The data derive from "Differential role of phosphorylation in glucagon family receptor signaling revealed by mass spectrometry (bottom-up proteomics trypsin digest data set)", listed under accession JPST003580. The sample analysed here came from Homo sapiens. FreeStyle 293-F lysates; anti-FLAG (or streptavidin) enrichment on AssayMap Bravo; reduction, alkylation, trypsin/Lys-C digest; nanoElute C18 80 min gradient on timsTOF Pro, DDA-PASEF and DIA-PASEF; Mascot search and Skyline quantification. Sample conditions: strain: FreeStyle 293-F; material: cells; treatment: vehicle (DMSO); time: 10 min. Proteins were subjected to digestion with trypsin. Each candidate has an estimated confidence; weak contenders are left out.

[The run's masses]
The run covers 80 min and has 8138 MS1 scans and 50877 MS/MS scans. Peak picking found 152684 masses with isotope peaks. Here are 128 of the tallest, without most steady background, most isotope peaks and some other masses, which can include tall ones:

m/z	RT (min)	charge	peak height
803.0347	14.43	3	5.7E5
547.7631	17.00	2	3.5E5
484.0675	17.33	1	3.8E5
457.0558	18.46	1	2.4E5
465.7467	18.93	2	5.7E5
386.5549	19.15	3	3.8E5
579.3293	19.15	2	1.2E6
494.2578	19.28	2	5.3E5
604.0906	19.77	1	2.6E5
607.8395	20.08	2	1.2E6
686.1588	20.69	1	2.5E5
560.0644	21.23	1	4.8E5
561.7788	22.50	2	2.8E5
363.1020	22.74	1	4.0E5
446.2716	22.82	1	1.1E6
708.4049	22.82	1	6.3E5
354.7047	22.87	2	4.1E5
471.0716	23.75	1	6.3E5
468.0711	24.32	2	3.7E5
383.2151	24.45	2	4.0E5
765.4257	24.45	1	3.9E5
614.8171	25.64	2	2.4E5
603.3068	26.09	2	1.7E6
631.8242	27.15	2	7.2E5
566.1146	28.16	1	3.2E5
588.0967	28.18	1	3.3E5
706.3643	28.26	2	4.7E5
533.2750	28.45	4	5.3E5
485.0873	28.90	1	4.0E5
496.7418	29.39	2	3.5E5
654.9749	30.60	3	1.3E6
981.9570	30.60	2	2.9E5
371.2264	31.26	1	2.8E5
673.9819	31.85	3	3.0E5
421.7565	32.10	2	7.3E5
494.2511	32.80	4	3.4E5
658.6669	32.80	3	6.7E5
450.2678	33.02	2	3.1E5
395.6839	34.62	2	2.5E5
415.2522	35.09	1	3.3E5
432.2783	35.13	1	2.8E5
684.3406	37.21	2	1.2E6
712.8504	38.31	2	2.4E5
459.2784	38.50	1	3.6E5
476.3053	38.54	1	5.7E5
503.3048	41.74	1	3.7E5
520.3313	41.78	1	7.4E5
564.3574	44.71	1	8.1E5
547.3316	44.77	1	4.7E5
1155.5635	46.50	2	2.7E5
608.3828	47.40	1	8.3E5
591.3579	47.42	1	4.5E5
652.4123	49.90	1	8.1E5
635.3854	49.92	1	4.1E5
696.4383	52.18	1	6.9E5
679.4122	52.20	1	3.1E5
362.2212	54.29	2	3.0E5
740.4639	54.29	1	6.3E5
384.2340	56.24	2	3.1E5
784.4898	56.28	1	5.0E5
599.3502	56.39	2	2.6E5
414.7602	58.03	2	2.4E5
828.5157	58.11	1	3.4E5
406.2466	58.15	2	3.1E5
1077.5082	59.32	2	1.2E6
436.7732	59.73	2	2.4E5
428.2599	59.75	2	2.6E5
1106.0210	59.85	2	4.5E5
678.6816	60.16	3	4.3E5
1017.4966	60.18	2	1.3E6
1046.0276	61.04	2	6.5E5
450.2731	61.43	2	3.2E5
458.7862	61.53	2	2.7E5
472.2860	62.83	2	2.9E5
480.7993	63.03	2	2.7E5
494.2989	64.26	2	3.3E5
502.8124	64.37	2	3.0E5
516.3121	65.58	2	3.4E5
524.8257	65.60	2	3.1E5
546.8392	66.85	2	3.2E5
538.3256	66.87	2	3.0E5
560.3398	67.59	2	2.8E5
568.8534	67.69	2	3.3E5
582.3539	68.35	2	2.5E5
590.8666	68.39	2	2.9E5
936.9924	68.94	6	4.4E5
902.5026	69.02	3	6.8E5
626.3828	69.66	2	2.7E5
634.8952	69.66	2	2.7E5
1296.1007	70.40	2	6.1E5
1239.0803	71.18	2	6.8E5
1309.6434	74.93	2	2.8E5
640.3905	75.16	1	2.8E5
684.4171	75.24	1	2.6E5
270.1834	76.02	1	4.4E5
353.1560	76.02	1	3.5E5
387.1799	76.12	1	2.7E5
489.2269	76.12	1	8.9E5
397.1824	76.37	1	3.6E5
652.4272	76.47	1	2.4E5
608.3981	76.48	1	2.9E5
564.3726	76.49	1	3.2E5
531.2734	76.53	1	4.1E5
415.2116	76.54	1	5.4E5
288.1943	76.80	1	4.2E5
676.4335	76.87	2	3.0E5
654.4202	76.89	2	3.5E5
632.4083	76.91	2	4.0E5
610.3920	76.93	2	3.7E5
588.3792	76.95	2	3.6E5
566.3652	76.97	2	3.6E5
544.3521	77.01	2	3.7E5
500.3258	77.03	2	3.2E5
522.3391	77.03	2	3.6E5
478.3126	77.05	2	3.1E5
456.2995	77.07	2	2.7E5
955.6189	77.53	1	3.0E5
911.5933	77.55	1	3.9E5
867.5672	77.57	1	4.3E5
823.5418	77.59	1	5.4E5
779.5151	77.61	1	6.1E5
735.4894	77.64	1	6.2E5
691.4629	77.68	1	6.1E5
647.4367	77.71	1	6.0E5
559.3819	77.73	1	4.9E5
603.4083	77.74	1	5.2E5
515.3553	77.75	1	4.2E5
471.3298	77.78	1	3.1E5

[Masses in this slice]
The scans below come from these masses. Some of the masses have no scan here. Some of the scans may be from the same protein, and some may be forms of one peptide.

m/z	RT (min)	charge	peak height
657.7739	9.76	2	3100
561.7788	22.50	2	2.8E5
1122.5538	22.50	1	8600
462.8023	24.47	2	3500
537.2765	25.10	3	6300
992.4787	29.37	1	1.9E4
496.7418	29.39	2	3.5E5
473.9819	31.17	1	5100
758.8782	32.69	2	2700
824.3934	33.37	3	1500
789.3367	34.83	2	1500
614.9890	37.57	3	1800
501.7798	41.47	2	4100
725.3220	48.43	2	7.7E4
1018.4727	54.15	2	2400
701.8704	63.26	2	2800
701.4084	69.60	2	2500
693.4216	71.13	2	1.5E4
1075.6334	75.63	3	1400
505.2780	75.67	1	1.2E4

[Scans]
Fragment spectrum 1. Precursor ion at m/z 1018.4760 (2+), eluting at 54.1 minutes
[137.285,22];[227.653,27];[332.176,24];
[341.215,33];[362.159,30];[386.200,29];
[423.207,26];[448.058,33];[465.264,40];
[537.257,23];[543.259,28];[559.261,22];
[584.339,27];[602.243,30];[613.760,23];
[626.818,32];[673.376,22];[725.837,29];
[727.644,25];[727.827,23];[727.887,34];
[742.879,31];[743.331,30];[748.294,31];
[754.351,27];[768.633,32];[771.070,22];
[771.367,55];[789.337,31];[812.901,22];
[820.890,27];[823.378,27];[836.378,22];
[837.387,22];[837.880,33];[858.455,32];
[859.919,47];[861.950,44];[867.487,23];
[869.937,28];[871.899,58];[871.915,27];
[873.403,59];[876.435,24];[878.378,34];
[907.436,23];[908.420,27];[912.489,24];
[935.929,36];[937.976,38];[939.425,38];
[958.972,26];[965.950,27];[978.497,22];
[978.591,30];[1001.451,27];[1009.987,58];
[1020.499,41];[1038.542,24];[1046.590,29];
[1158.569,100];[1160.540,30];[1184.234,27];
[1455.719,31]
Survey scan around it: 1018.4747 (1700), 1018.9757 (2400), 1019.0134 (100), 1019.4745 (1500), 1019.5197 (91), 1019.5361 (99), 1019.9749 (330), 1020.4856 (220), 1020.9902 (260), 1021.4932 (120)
Likeliest peptide: ASC(cam)PWYLPWHHHVAAGF (prob. 40%)
Assignments: 1158.569 y10, 939.425 y15²⁺, 602.243 b5, 878.378 b7 +YL, 836.378 b13²⁺, 871.899 b14²⁺ +A, 907.436 b15²⁺ +A, 935.929 b16²⁺ +G

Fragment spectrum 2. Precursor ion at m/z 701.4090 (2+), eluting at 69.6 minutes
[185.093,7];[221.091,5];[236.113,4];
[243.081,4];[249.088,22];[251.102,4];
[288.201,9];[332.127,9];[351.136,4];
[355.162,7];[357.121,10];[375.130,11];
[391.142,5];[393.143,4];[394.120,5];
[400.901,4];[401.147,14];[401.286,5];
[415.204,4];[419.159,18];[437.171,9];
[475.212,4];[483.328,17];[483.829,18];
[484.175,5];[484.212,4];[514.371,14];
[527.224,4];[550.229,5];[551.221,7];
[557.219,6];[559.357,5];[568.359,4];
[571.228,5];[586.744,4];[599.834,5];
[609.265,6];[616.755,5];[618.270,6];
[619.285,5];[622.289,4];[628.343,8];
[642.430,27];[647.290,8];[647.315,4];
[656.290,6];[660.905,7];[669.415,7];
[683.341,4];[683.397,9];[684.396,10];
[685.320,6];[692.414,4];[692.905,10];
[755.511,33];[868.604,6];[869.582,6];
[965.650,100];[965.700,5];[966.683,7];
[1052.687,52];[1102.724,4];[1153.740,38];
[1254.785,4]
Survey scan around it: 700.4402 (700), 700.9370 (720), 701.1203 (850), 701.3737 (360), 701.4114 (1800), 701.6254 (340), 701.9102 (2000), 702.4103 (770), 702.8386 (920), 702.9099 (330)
Likeliest peptide: M(ox)TTSPILQLLLR (prob. 99%)
Assignments: 288.201 y2 +LR, 401.286 y3 +L, 514.371 y4 +L, 642.430 y5 +Q, 755.511 y6 +L, 868.604 y7 +I, 965.650 y8 +P, 483.328 y8²⁺, 1052.687 y9 +S, 1153.740 y10 +T, 1254.785 y11 +T, 249.088 b2 +M(ox)T, 437.171 b4 +TS, 647.315 b6 +PI, 568.359 y10-H2O²⁺, 185.093 b2-CH4SO, 332.127 b3-H2O, 419.159 b4-H2O, 221.091 a2, 669.415 prec-CH4SO²⁺, 692.414 prec-H2O²⁺, 692.905 prec-NH3²⁺, 483.829 y8²⁺ M+1

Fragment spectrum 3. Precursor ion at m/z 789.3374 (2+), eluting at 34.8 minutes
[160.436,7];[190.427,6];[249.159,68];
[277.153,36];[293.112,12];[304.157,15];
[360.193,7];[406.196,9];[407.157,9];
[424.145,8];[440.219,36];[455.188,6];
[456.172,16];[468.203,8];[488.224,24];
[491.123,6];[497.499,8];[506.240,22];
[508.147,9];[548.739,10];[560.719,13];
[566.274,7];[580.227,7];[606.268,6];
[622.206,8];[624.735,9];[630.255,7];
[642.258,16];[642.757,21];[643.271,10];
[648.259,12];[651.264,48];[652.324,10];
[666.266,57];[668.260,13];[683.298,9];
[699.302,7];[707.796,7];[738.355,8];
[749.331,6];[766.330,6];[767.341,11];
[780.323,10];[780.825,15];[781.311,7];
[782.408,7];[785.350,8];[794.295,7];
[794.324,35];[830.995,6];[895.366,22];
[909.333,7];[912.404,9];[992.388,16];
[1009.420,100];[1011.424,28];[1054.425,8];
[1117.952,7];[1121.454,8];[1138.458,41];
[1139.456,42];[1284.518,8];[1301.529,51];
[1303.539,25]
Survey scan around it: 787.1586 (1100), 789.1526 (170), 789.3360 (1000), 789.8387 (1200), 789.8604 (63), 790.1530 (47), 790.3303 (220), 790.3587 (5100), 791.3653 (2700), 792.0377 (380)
Likeliest peptide: YLYENTQC(cam)W(ox)ER (prob. 90%)
Assignments: 304.157 y2 +ER, 506.240 y3 +W(ox), 666.266 y4 +C(cam), 794.324 y5 +Q, 895.366 y6 +T, 1009.420 y7 +N, 1138.458 y8 +E, 1301.529 y9 +Y, 651.264 y9²⁺, 707.796 y10²⁺ +L, 277.153 b2 +YL, 440.219 b3 +Y, 683.298 b5 +EN, 912.404 b7 +TQ, 488.224 y3-H2O, 648.259 y4-H2O, 992.388 y7-NH3, 560.719 y8-H2O²⁺, 1284.518 y9-NH3, 642.258 y9-H2O²⁺, 642.757 y9-NH3²⁺, 699.302 y10-NH3²⁺, 766.330 b6-H2O, 1054.425 b8-H2O, 249.159 a2, 780.323 prec-H2O²⁺, 780.825 prec-NH3²⁺, 293.112 int YE, 406.196 int LYE, 407.157 int YEN, 1139.456 y8 M+1

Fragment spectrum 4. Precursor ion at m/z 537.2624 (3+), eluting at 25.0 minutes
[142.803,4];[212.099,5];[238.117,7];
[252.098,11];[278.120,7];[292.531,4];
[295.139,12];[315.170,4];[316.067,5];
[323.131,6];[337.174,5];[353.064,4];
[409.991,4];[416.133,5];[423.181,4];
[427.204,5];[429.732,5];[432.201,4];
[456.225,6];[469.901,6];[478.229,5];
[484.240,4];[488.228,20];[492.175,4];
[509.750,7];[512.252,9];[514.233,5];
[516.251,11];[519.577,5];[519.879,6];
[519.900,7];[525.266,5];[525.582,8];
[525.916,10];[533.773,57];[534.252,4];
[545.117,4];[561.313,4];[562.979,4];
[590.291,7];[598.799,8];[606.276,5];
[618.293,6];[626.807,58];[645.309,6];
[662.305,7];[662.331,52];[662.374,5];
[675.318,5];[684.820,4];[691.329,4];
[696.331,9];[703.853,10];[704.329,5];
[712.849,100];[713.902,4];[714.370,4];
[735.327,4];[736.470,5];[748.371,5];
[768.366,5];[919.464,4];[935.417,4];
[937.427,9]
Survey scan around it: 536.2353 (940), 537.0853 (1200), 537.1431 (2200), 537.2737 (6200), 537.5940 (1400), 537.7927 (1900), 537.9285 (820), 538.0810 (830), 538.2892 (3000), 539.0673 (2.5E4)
Likeliest peptide: no reliable match

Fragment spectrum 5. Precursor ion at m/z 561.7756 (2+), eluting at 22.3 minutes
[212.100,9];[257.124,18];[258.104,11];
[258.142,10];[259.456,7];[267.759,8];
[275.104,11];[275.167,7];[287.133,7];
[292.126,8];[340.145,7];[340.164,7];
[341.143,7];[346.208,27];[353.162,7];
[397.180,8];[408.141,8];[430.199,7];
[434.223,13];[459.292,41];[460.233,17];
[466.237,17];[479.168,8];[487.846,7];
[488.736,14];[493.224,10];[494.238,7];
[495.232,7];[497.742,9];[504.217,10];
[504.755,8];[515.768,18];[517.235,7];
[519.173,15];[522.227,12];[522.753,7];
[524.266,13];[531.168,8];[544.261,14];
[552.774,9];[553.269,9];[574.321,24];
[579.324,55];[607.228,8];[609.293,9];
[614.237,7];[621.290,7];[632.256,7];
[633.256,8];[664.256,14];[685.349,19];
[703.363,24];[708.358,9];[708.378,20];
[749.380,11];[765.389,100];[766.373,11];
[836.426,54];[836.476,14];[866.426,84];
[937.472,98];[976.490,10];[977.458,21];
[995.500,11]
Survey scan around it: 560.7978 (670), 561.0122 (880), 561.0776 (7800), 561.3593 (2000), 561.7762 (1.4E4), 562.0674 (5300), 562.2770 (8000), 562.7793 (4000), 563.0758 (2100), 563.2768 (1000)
Likeliest peptide: GQTAGELYQR (prob. 99%)
Assignments: 466.237 y3 +YQR, 579.324 y4 +L, 708.358 y5 +E, 765.389 y6 +G, 836.426 y7 +A, 937.472 y8 +T, 287.133 b3 +GQT, 460.233 y8-H2O²⁺, 524.266 y9-H2O²⁺, 340.164 b4-H2O, 341.143 b4-NH3, 397.180 b5-H2O, 552.774 prec-H2O²⁺, 553.269 prec-NH3²⁺

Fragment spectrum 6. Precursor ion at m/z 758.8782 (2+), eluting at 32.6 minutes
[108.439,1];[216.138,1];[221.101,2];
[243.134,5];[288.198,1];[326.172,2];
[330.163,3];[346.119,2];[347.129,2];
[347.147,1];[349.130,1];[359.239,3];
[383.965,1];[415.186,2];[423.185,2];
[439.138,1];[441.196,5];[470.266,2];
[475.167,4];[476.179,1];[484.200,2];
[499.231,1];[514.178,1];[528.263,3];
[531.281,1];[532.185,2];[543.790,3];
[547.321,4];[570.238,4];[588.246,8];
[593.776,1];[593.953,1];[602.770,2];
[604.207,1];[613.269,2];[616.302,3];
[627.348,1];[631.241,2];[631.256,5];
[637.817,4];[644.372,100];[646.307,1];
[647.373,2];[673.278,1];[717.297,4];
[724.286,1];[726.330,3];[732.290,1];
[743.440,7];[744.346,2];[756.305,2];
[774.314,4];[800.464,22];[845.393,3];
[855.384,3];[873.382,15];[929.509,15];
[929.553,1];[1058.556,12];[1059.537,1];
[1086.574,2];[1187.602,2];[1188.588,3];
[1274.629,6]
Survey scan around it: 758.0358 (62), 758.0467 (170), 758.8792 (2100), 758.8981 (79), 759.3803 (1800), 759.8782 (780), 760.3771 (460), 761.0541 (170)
Likeliest peptide: LESEEEGVPSTAIR (prob. 99%)
Assignments: 288.198 y2 +IR, 359.239 y3 +A, 547.321 y5 +ST, 644.372 y6 +P, 743.440 y7 +V, 800.464 y8 +G, 929.509 y9 +E, 1058.556 y10 +E, 1187.602 y11 +E, 1274.629 y12 +S, 637.817 y12²⁺, 243.134 b2 +LE, 330.163 b3 +S, 588.246 b5 +EE, 717.297 b6 +E, 774.314 b7 +G, 873.382 b8 +V, 627.348 y6-NH3, 441.196 b4-H2O, 570.238 b5-H2O, 756.305 b7-H2O, 855.384 b8-H2O, 845.393 a8, 475.167 int ESEE

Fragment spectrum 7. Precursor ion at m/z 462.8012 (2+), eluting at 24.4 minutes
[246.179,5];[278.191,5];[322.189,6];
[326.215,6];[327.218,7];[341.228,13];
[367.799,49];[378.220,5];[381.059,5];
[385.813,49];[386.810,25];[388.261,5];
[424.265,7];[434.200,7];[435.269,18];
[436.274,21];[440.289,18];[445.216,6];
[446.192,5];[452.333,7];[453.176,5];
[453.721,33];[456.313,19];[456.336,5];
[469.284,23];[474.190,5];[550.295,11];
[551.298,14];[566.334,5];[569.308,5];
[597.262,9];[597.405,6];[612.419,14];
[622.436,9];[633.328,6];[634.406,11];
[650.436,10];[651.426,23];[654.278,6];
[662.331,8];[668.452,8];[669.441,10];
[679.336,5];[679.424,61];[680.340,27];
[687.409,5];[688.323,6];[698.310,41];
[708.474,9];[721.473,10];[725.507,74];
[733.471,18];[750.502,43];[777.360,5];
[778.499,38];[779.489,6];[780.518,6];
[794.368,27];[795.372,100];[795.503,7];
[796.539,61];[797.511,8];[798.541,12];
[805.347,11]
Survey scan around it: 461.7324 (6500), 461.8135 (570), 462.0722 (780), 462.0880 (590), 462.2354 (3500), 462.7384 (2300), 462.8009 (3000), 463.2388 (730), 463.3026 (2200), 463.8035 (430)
Likeliest peptide: VRGGVPLVK (prob. 98%)
Assignments: 246.179 y2 +VK, 456.313 y4 +PL, 612.419 y6 +GV, 669.441 y7 +G, 469.284 b5, 566.334 b6 +P, 679.424 b7 +L, 778.499 b8 +V, 651.426 a7
Likely co-fragmented peptide: KDEDLFR (2+, m/z 461.73): 435.269 y3, 550.295 y4, 679.336 y5, 794.368 y6

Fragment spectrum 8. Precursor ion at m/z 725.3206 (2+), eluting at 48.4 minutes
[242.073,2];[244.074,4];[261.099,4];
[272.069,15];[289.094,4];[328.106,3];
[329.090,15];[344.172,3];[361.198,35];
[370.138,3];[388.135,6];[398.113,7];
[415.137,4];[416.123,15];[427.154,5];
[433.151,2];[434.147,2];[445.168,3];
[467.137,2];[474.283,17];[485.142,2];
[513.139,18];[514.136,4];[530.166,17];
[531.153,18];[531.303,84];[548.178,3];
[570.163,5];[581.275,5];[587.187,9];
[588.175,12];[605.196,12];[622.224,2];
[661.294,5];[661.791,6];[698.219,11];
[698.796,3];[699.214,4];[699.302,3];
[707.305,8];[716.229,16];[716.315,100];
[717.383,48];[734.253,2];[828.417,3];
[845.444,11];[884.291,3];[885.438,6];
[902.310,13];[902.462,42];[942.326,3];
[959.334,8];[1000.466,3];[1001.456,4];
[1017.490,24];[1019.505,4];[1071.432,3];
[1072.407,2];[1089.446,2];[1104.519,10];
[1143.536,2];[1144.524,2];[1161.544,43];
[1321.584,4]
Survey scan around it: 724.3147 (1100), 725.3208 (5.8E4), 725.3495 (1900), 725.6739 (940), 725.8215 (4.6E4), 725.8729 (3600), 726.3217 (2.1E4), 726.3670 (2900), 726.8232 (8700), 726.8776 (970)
Likeliest peptide: QC(cam)GSDGQWGLWR (prob. 99%)
Assignments: 361.198 y2 +WR, 474.283 y3 +L, 531.303 y4 +G, 717.383 y5 +W, 845.444 y6 +Q, 902.462 y7 +G, 1017.490 y8 +D, 1104.519 y9 +S, 1161.544 y10 +G, 581.275 y10²⁺, 1321.584 y11 +C(cam), 661.294 y11²⁺, 289.094 b2 +QC(cam), 433.151 b4 +GS, 548.178 b5 +D, 605.196 b6 +G, 1089.446 b10, 344.172 y2-NH3, 828.417 y6-NH3, 885.438 y7-NH3, 1000.466 y8-NH3, 1143.536 y10-H2O, 1144.524 y10-NH3, 272.069 b2-NH3, 328.106 b3-H2O, 329.090 b3-NH3, 415.137 b4-H2O, 416.123 b4-NH3, 530.166 b5-H2O, 531.153 b5-NH3, 587.187 b6-H2O, 588.175 b6-NH3, 716.229 b7-NH3, 902.310 b8-NH3, 959.334 b9-NH3, 1071.432 b10-H2O, 1072.407 b10-NH3, 261.099 a2, 716.315 prec-H2O²⁺, 661.791 y11²⁺ M+1

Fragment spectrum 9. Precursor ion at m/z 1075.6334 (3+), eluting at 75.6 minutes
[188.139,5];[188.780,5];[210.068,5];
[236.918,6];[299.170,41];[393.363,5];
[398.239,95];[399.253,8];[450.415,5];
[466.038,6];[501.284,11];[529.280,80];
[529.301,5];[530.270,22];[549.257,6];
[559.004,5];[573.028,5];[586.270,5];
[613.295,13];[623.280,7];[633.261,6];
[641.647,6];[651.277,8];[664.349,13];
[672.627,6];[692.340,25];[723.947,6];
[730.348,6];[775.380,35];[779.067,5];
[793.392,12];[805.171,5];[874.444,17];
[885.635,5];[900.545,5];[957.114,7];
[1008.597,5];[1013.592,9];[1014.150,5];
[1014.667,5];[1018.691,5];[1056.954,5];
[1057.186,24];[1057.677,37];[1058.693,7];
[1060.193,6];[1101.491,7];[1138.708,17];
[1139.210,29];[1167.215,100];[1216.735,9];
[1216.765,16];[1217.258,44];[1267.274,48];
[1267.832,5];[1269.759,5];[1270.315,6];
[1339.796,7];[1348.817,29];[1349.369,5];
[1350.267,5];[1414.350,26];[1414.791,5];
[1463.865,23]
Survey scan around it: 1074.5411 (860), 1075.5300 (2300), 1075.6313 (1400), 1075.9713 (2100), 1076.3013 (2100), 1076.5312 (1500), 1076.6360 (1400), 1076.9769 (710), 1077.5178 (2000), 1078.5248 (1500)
Likeliest peptide: (cam)-LQVMYTVGYSLSLATLLLALLILSLFRR (prob. 40%)
Assignments: 957.114 y17²⁺, 1057.186 y19²⁺ +SL, 1138.708 y20²⁺ +Y, 1167.215 y21²⁺ +G, 1216.765 y22²⁺ +V, 1267.274 y23²⁺ +T, 1348.817 y24²⁺ +Y, 1414.350 y25²⁺ +M, 1463.865 y26²⁺ +V, 299.170 b2 +(cam)-LQ, 398.239 b3 +V, 529.280 b4 +M, 692.340 b5 +Y, 793.392 b6 +T, 1339.796 y24-H2O²⁺, 775.380 b6-H2O, 874.444 b7-H2O, 501.284 a4, 664.349 a5, 1139.210 y20²⁺ M+1, 1217.258 y22²⁺ M+1

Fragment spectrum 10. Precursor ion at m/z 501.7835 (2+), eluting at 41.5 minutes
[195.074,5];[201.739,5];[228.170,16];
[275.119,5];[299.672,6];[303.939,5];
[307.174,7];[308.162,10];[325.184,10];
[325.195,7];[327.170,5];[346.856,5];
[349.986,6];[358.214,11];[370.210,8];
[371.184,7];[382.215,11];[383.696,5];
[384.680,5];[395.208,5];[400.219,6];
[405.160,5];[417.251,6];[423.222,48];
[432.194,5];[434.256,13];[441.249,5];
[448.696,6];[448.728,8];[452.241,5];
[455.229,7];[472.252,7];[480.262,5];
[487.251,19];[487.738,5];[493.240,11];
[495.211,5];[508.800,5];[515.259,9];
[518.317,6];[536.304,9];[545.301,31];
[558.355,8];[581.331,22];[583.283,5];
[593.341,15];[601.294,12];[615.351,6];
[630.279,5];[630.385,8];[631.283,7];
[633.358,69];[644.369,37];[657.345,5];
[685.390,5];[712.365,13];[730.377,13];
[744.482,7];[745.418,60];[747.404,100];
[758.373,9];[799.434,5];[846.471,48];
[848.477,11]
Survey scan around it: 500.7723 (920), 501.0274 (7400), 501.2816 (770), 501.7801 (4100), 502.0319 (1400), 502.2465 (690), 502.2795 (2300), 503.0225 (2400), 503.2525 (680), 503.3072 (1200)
Likeliest peptide: (cam)-VVNPLFEK (prob. 75%)
Assignments: 423.222 y3 +FEK, 536.304 y4 +L, 633.358 y5 +P, 747.404 y6 +N, 846.471 y7 +V, 370.210 b3 +(cam)-VVN, 615.351 y5-H2O, 730.377 y6-NH3, 228.170 a2, 325.184 int NPL, 358.214 int PLF, 472.252 int NPLF, 487.251 int PLFE

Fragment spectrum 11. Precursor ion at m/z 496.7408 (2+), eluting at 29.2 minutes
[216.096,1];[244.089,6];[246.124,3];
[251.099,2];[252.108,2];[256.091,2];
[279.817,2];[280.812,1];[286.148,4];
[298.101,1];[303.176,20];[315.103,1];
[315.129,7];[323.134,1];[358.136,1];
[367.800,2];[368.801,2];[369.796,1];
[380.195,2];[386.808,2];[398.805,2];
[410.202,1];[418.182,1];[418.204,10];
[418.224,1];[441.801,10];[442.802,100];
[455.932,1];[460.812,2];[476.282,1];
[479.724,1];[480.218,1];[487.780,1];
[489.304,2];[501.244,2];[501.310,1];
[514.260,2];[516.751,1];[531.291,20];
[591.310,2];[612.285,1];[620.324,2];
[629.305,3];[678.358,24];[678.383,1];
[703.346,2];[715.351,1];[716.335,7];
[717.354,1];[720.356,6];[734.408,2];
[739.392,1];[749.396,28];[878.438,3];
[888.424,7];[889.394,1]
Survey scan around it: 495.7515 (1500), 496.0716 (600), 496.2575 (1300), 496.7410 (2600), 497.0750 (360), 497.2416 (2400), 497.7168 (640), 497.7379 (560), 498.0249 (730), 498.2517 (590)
Likeliest peptide: NEAFLDQR (prob. 99%)
Assignments: 303.176 y2 +QR, 418.204 y3 +D, 531.291 y4 +L, 678.358 y5 +F, 749.396 y6 +A, 878.438 y7 +E, 244.089 b2 +NE, 315.129 b3 +A, 286.148 y2-NH3, 514.260 y4-NH3, 298.101 b3-NH3, 216.096 a2

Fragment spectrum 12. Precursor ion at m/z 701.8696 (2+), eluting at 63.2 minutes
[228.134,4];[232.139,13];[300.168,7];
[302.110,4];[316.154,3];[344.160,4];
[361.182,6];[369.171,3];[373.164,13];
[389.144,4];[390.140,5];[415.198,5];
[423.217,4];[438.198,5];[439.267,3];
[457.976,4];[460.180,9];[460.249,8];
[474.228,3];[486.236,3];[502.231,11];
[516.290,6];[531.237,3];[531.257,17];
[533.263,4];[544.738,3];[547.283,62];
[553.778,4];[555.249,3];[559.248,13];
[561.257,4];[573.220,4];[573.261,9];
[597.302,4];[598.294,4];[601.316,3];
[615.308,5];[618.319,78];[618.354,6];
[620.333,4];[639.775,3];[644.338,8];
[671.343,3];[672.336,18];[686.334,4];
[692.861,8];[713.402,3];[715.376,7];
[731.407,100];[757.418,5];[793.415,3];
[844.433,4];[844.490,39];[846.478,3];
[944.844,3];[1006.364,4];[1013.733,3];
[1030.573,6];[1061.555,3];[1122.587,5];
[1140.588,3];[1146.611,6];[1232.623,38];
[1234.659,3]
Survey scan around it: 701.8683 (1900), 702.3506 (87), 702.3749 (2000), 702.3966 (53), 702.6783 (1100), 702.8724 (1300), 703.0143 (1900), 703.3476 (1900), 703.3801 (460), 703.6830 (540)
Likeliest peptide: AVSDWLIASVEGR (prob. 99%)
Assignments: 232.139 y2 +GR, 361.182 y3 +E, 460.249 y4 +V, 547.283 y5 +S, 618.319 y6 +A, 731.407 y7 +I, 844.490 y8 +L, 1030.573 y9 +W, 1232.623 y11 +SD, 559.248 b5, 672.336 b6 +L, 344.160 y3-NH3, 713.402 y7-H2O, 531.257 a5, 644.338 a6, 692.861 prec-H2O²⁺, 300.168 int WL, 302.110 int DW, 389.144 int SDW, 415.198 int DWL, 502.231 int SDWL

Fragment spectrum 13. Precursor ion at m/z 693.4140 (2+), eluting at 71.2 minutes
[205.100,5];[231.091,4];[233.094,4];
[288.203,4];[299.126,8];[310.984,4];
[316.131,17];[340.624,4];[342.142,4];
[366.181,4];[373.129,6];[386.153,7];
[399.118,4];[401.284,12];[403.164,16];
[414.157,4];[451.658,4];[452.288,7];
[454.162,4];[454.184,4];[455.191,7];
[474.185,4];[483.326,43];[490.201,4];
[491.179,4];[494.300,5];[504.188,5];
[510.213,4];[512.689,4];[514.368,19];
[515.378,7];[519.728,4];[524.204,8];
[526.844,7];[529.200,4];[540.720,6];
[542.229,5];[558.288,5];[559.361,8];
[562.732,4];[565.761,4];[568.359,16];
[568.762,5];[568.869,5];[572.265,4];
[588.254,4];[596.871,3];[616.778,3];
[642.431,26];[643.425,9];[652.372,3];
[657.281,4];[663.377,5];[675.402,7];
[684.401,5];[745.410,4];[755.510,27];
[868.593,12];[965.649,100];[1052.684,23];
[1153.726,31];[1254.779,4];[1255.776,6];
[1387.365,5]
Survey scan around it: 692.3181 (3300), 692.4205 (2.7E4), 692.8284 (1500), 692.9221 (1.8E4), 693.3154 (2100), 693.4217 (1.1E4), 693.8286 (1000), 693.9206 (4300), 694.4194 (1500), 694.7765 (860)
Against scan 2, the neutral mass is about 15.99 Da lighter. Recurring here: scan 2's y5, y6, y7, y8, y8²⁺, y9, y10 and y11. Moved by the same mass: scan 2's b2 to 233.094.
Likeliest peptide: MTTSPILQLLLR (prob. 99%)
Assignments: 288.203 y2 +LR, 401.284 y3 +L, 514.368 y4 +L, 642.431 y5 +Q, 755.510 y6 +L, 868.593 y7 +I, 965.649 y8 +P, 483.326 y8²⁺, 1052.684 y9 +S, 526.844 y9²⁺, 1153.726 y10 +T, 1254.779 y11 +T, 233.094 b2 +MT, 568.359 y10-H2O²⁺, 316.131 b3-H2O, 403.164 b4-H2O, 205.100 a2, 684.401 prec-H2O²⁺, 452.288 int PILQ, 1255.776 y11 M+1

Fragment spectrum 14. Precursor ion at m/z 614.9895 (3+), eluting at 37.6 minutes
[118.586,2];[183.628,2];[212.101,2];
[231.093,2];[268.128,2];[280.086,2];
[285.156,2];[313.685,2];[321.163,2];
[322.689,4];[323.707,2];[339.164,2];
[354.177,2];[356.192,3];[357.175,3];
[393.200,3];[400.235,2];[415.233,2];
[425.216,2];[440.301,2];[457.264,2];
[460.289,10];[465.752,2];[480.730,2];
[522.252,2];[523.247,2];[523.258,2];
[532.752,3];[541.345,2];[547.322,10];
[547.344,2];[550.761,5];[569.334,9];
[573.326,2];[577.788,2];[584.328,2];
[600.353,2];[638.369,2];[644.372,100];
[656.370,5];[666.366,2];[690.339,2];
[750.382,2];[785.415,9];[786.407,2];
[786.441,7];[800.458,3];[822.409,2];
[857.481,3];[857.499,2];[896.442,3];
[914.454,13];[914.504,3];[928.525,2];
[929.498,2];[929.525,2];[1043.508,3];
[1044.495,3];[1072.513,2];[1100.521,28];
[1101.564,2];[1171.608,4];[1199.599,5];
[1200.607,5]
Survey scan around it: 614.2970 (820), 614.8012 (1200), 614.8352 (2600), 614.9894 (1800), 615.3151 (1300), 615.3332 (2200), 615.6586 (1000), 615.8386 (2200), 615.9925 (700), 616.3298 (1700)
Relative to scan 6, this peptide measures about 326.20 Da heavier. The peaks in common include that scan's y5, y6, y8 and y9. Moved by the same mass: that scan's b2 to 569.334 (b4 here), b3 to 656.370 (b5 here), b5 to 914.454 (b7 here), b6 to 1043.508 (b8 here), b7 to 1100.521 (b9 here).
Likeliest peptide: (cam)-IRLESEEEGVPSTAIR (prob. 60%)
Assignments: 460.289 y4, 547.322 y5 +S, 644.372 y6 +P, 322.689 y6²⁺, 800.458 y8 +GV, 929.498 y9 +E, 440.301 b3 +(cam)-IRL, 569.334 b4 +E, 656.370 b5 +S, 785.415 b6 +E, 914.454 b7 +E, 1043.508 b8 +E, 522.252 b8²⁺, 1100.521 b9 +G, 550.761 b9²⁺, 1199.599 b10 +V, 313.685 y6-H2O²⁺, 638.369 b5-H2O, 896.442 b7-H2O, 541.345 a4, 357.175 int PSTA, 1200.607 b10 M+1

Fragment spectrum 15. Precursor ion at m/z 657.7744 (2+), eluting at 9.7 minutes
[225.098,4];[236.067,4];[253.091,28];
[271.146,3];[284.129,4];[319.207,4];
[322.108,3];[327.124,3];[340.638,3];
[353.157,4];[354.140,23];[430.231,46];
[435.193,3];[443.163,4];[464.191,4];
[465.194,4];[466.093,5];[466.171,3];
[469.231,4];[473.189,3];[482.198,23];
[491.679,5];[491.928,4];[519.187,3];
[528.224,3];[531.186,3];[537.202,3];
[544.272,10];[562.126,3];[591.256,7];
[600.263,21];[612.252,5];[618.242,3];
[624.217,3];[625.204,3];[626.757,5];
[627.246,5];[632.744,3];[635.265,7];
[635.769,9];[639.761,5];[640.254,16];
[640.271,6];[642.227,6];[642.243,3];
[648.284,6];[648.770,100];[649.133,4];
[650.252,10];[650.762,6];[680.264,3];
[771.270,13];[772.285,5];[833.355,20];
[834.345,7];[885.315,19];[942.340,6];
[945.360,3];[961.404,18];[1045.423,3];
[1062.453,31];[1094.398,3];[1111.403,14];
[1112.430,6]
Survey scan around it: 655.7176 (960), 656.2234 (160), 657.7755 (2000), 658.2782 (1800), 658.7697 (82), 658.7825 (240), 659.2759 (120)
Likeliest peptide: DHTQC(cam)ENPE(cam)K (prob. 60%); alternatively DHTQC(cam)ENPEK(cam) (prob. 10%)
Same sequence; the site is what is uncertain.
Assignments (best match): 430.231 y3 +PE(cam)K, 544.272 y4 +N, 833.355 y6 +C(cam)E, 961.404 y7 +Q, 1062.453 y8 +T, 600.263 y9²⁺ +H, 253.091 b2 +DH, 354.140 b3 +T, 482.198 b4 +Q, 642.227 b5 +C(cam), 771.270 b6 +E, 885.315 b7 +N, 443.163 b7²⁺, 491.679 b8²⁺ +P, 1045.423 y8-NH3, 591.256 y9-H2O²⁺, 464.191 b4-H2O, 624.217 b5-H2O, 625.204 b5-NH3, 225.098 a2, 648.770 prec-H2O²⁺, 519.187 int TQC(cam)E

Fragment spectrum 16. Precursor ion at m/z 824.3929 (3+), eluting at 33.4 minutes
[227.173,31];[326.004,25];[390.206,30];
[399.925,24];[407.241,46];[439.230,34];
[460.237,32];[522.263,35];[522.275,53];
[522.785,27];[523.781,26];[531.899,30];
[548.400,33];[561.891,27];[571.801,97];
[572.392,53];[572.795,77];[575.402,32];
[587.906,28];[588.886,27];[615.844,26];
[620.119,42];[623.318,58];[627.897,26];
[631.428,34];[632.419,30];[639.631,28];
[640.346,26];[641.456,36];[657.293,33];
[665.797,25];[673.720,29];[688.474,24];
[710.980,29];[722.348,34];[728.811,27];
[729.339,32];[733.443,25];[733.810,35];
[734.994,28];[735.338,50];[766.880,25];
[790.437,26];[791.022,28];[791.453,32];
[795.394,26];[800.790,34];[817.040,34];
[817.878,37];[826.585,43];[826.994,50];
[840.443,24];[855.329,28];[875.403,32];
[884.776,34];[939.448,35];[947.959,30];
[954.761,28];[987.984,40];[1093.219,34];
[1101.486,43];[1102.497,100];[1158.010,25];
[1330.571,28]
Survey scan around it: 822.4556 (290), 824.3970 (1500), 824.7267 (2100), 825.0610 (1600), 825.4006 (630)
Likeliest peptide: (cam)-VLHEAEGHIVTC(cam)ETNTGEVYR (prob. 30%)
Assignments: 623.318 y5, 939.448 y8 +TNT, 1101.486 y19²⁺, 407.241 b3 +(cam)-VLH, 522.263 b9²⁺, 571.801 b10²⁺ +V

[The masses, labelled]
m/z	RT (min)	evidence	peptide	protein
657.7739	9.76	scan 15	DHTQC(cam)ENPE(cam)K (uncertain)	GIPR, if the peptide is right
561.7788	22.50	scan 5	GQTAGELYQR	GIPR
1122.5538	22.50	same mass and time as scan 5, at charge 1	GQTAGELYQR	GIPR
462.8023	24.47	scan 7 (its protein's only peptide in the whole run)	VRGGVPLVK	EIF3CL (or a close relative) (rests on one peptide)
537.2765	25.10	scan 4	unknown	-
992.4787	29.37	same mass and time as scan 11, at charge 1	NEAFLDQR	GIPR
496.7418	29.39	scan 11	NEAFLDQR	GIPR
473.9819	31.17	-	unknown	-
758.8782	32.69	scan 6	LESEEEGVPSTAIR	CDK1
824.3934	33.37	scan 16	(cam)-VLHEAEGHIVTC(cam)ETNTGEVYR (only a guess)	SNRPD3, if the peptide is right
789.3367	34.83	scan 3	YLYENTQC(cam)W(ox)ER	GIPR
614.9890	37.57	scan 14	(cam)-IRLESEEEGVPSTAIR (uncertain)	CDK1, if the peptide is right
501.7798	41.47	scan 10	(cam)-VVNPLFEK (uncertain)	RPL7A, if the peptide is right
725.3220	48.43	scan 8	QC(cam)GSDGQWGLWR	GIPR
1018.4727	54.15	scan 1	ASC(cam)PWYLPWHHHVAAGF (only a guess)	GIPR, if the peptide is right
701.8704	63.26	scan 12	AVSDWLIASVEGR	NCLN
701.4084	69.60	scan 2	M(ox)TTSPILQLLLR	GIPR
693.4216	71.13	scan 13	MTTSPILQLLLR	GIPR
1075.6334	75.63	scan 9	(cam)-LQVMYTVGYSLSLATLLLALLILSLFRR (only a guess)	GIPR, if the peptide is right
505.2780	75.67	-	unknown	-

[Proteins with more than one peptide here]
- Scans 2, 3, 5, 8, 11 and 13: 5 peptides of Gastric inhibitory polypeptide receptor (GIPR, P48546). These scans cover residues 1-12, 29-38, 102-113, 124-131 and 279-289 of its 466 residues. Scans 1, 9 and 15 may belong here too.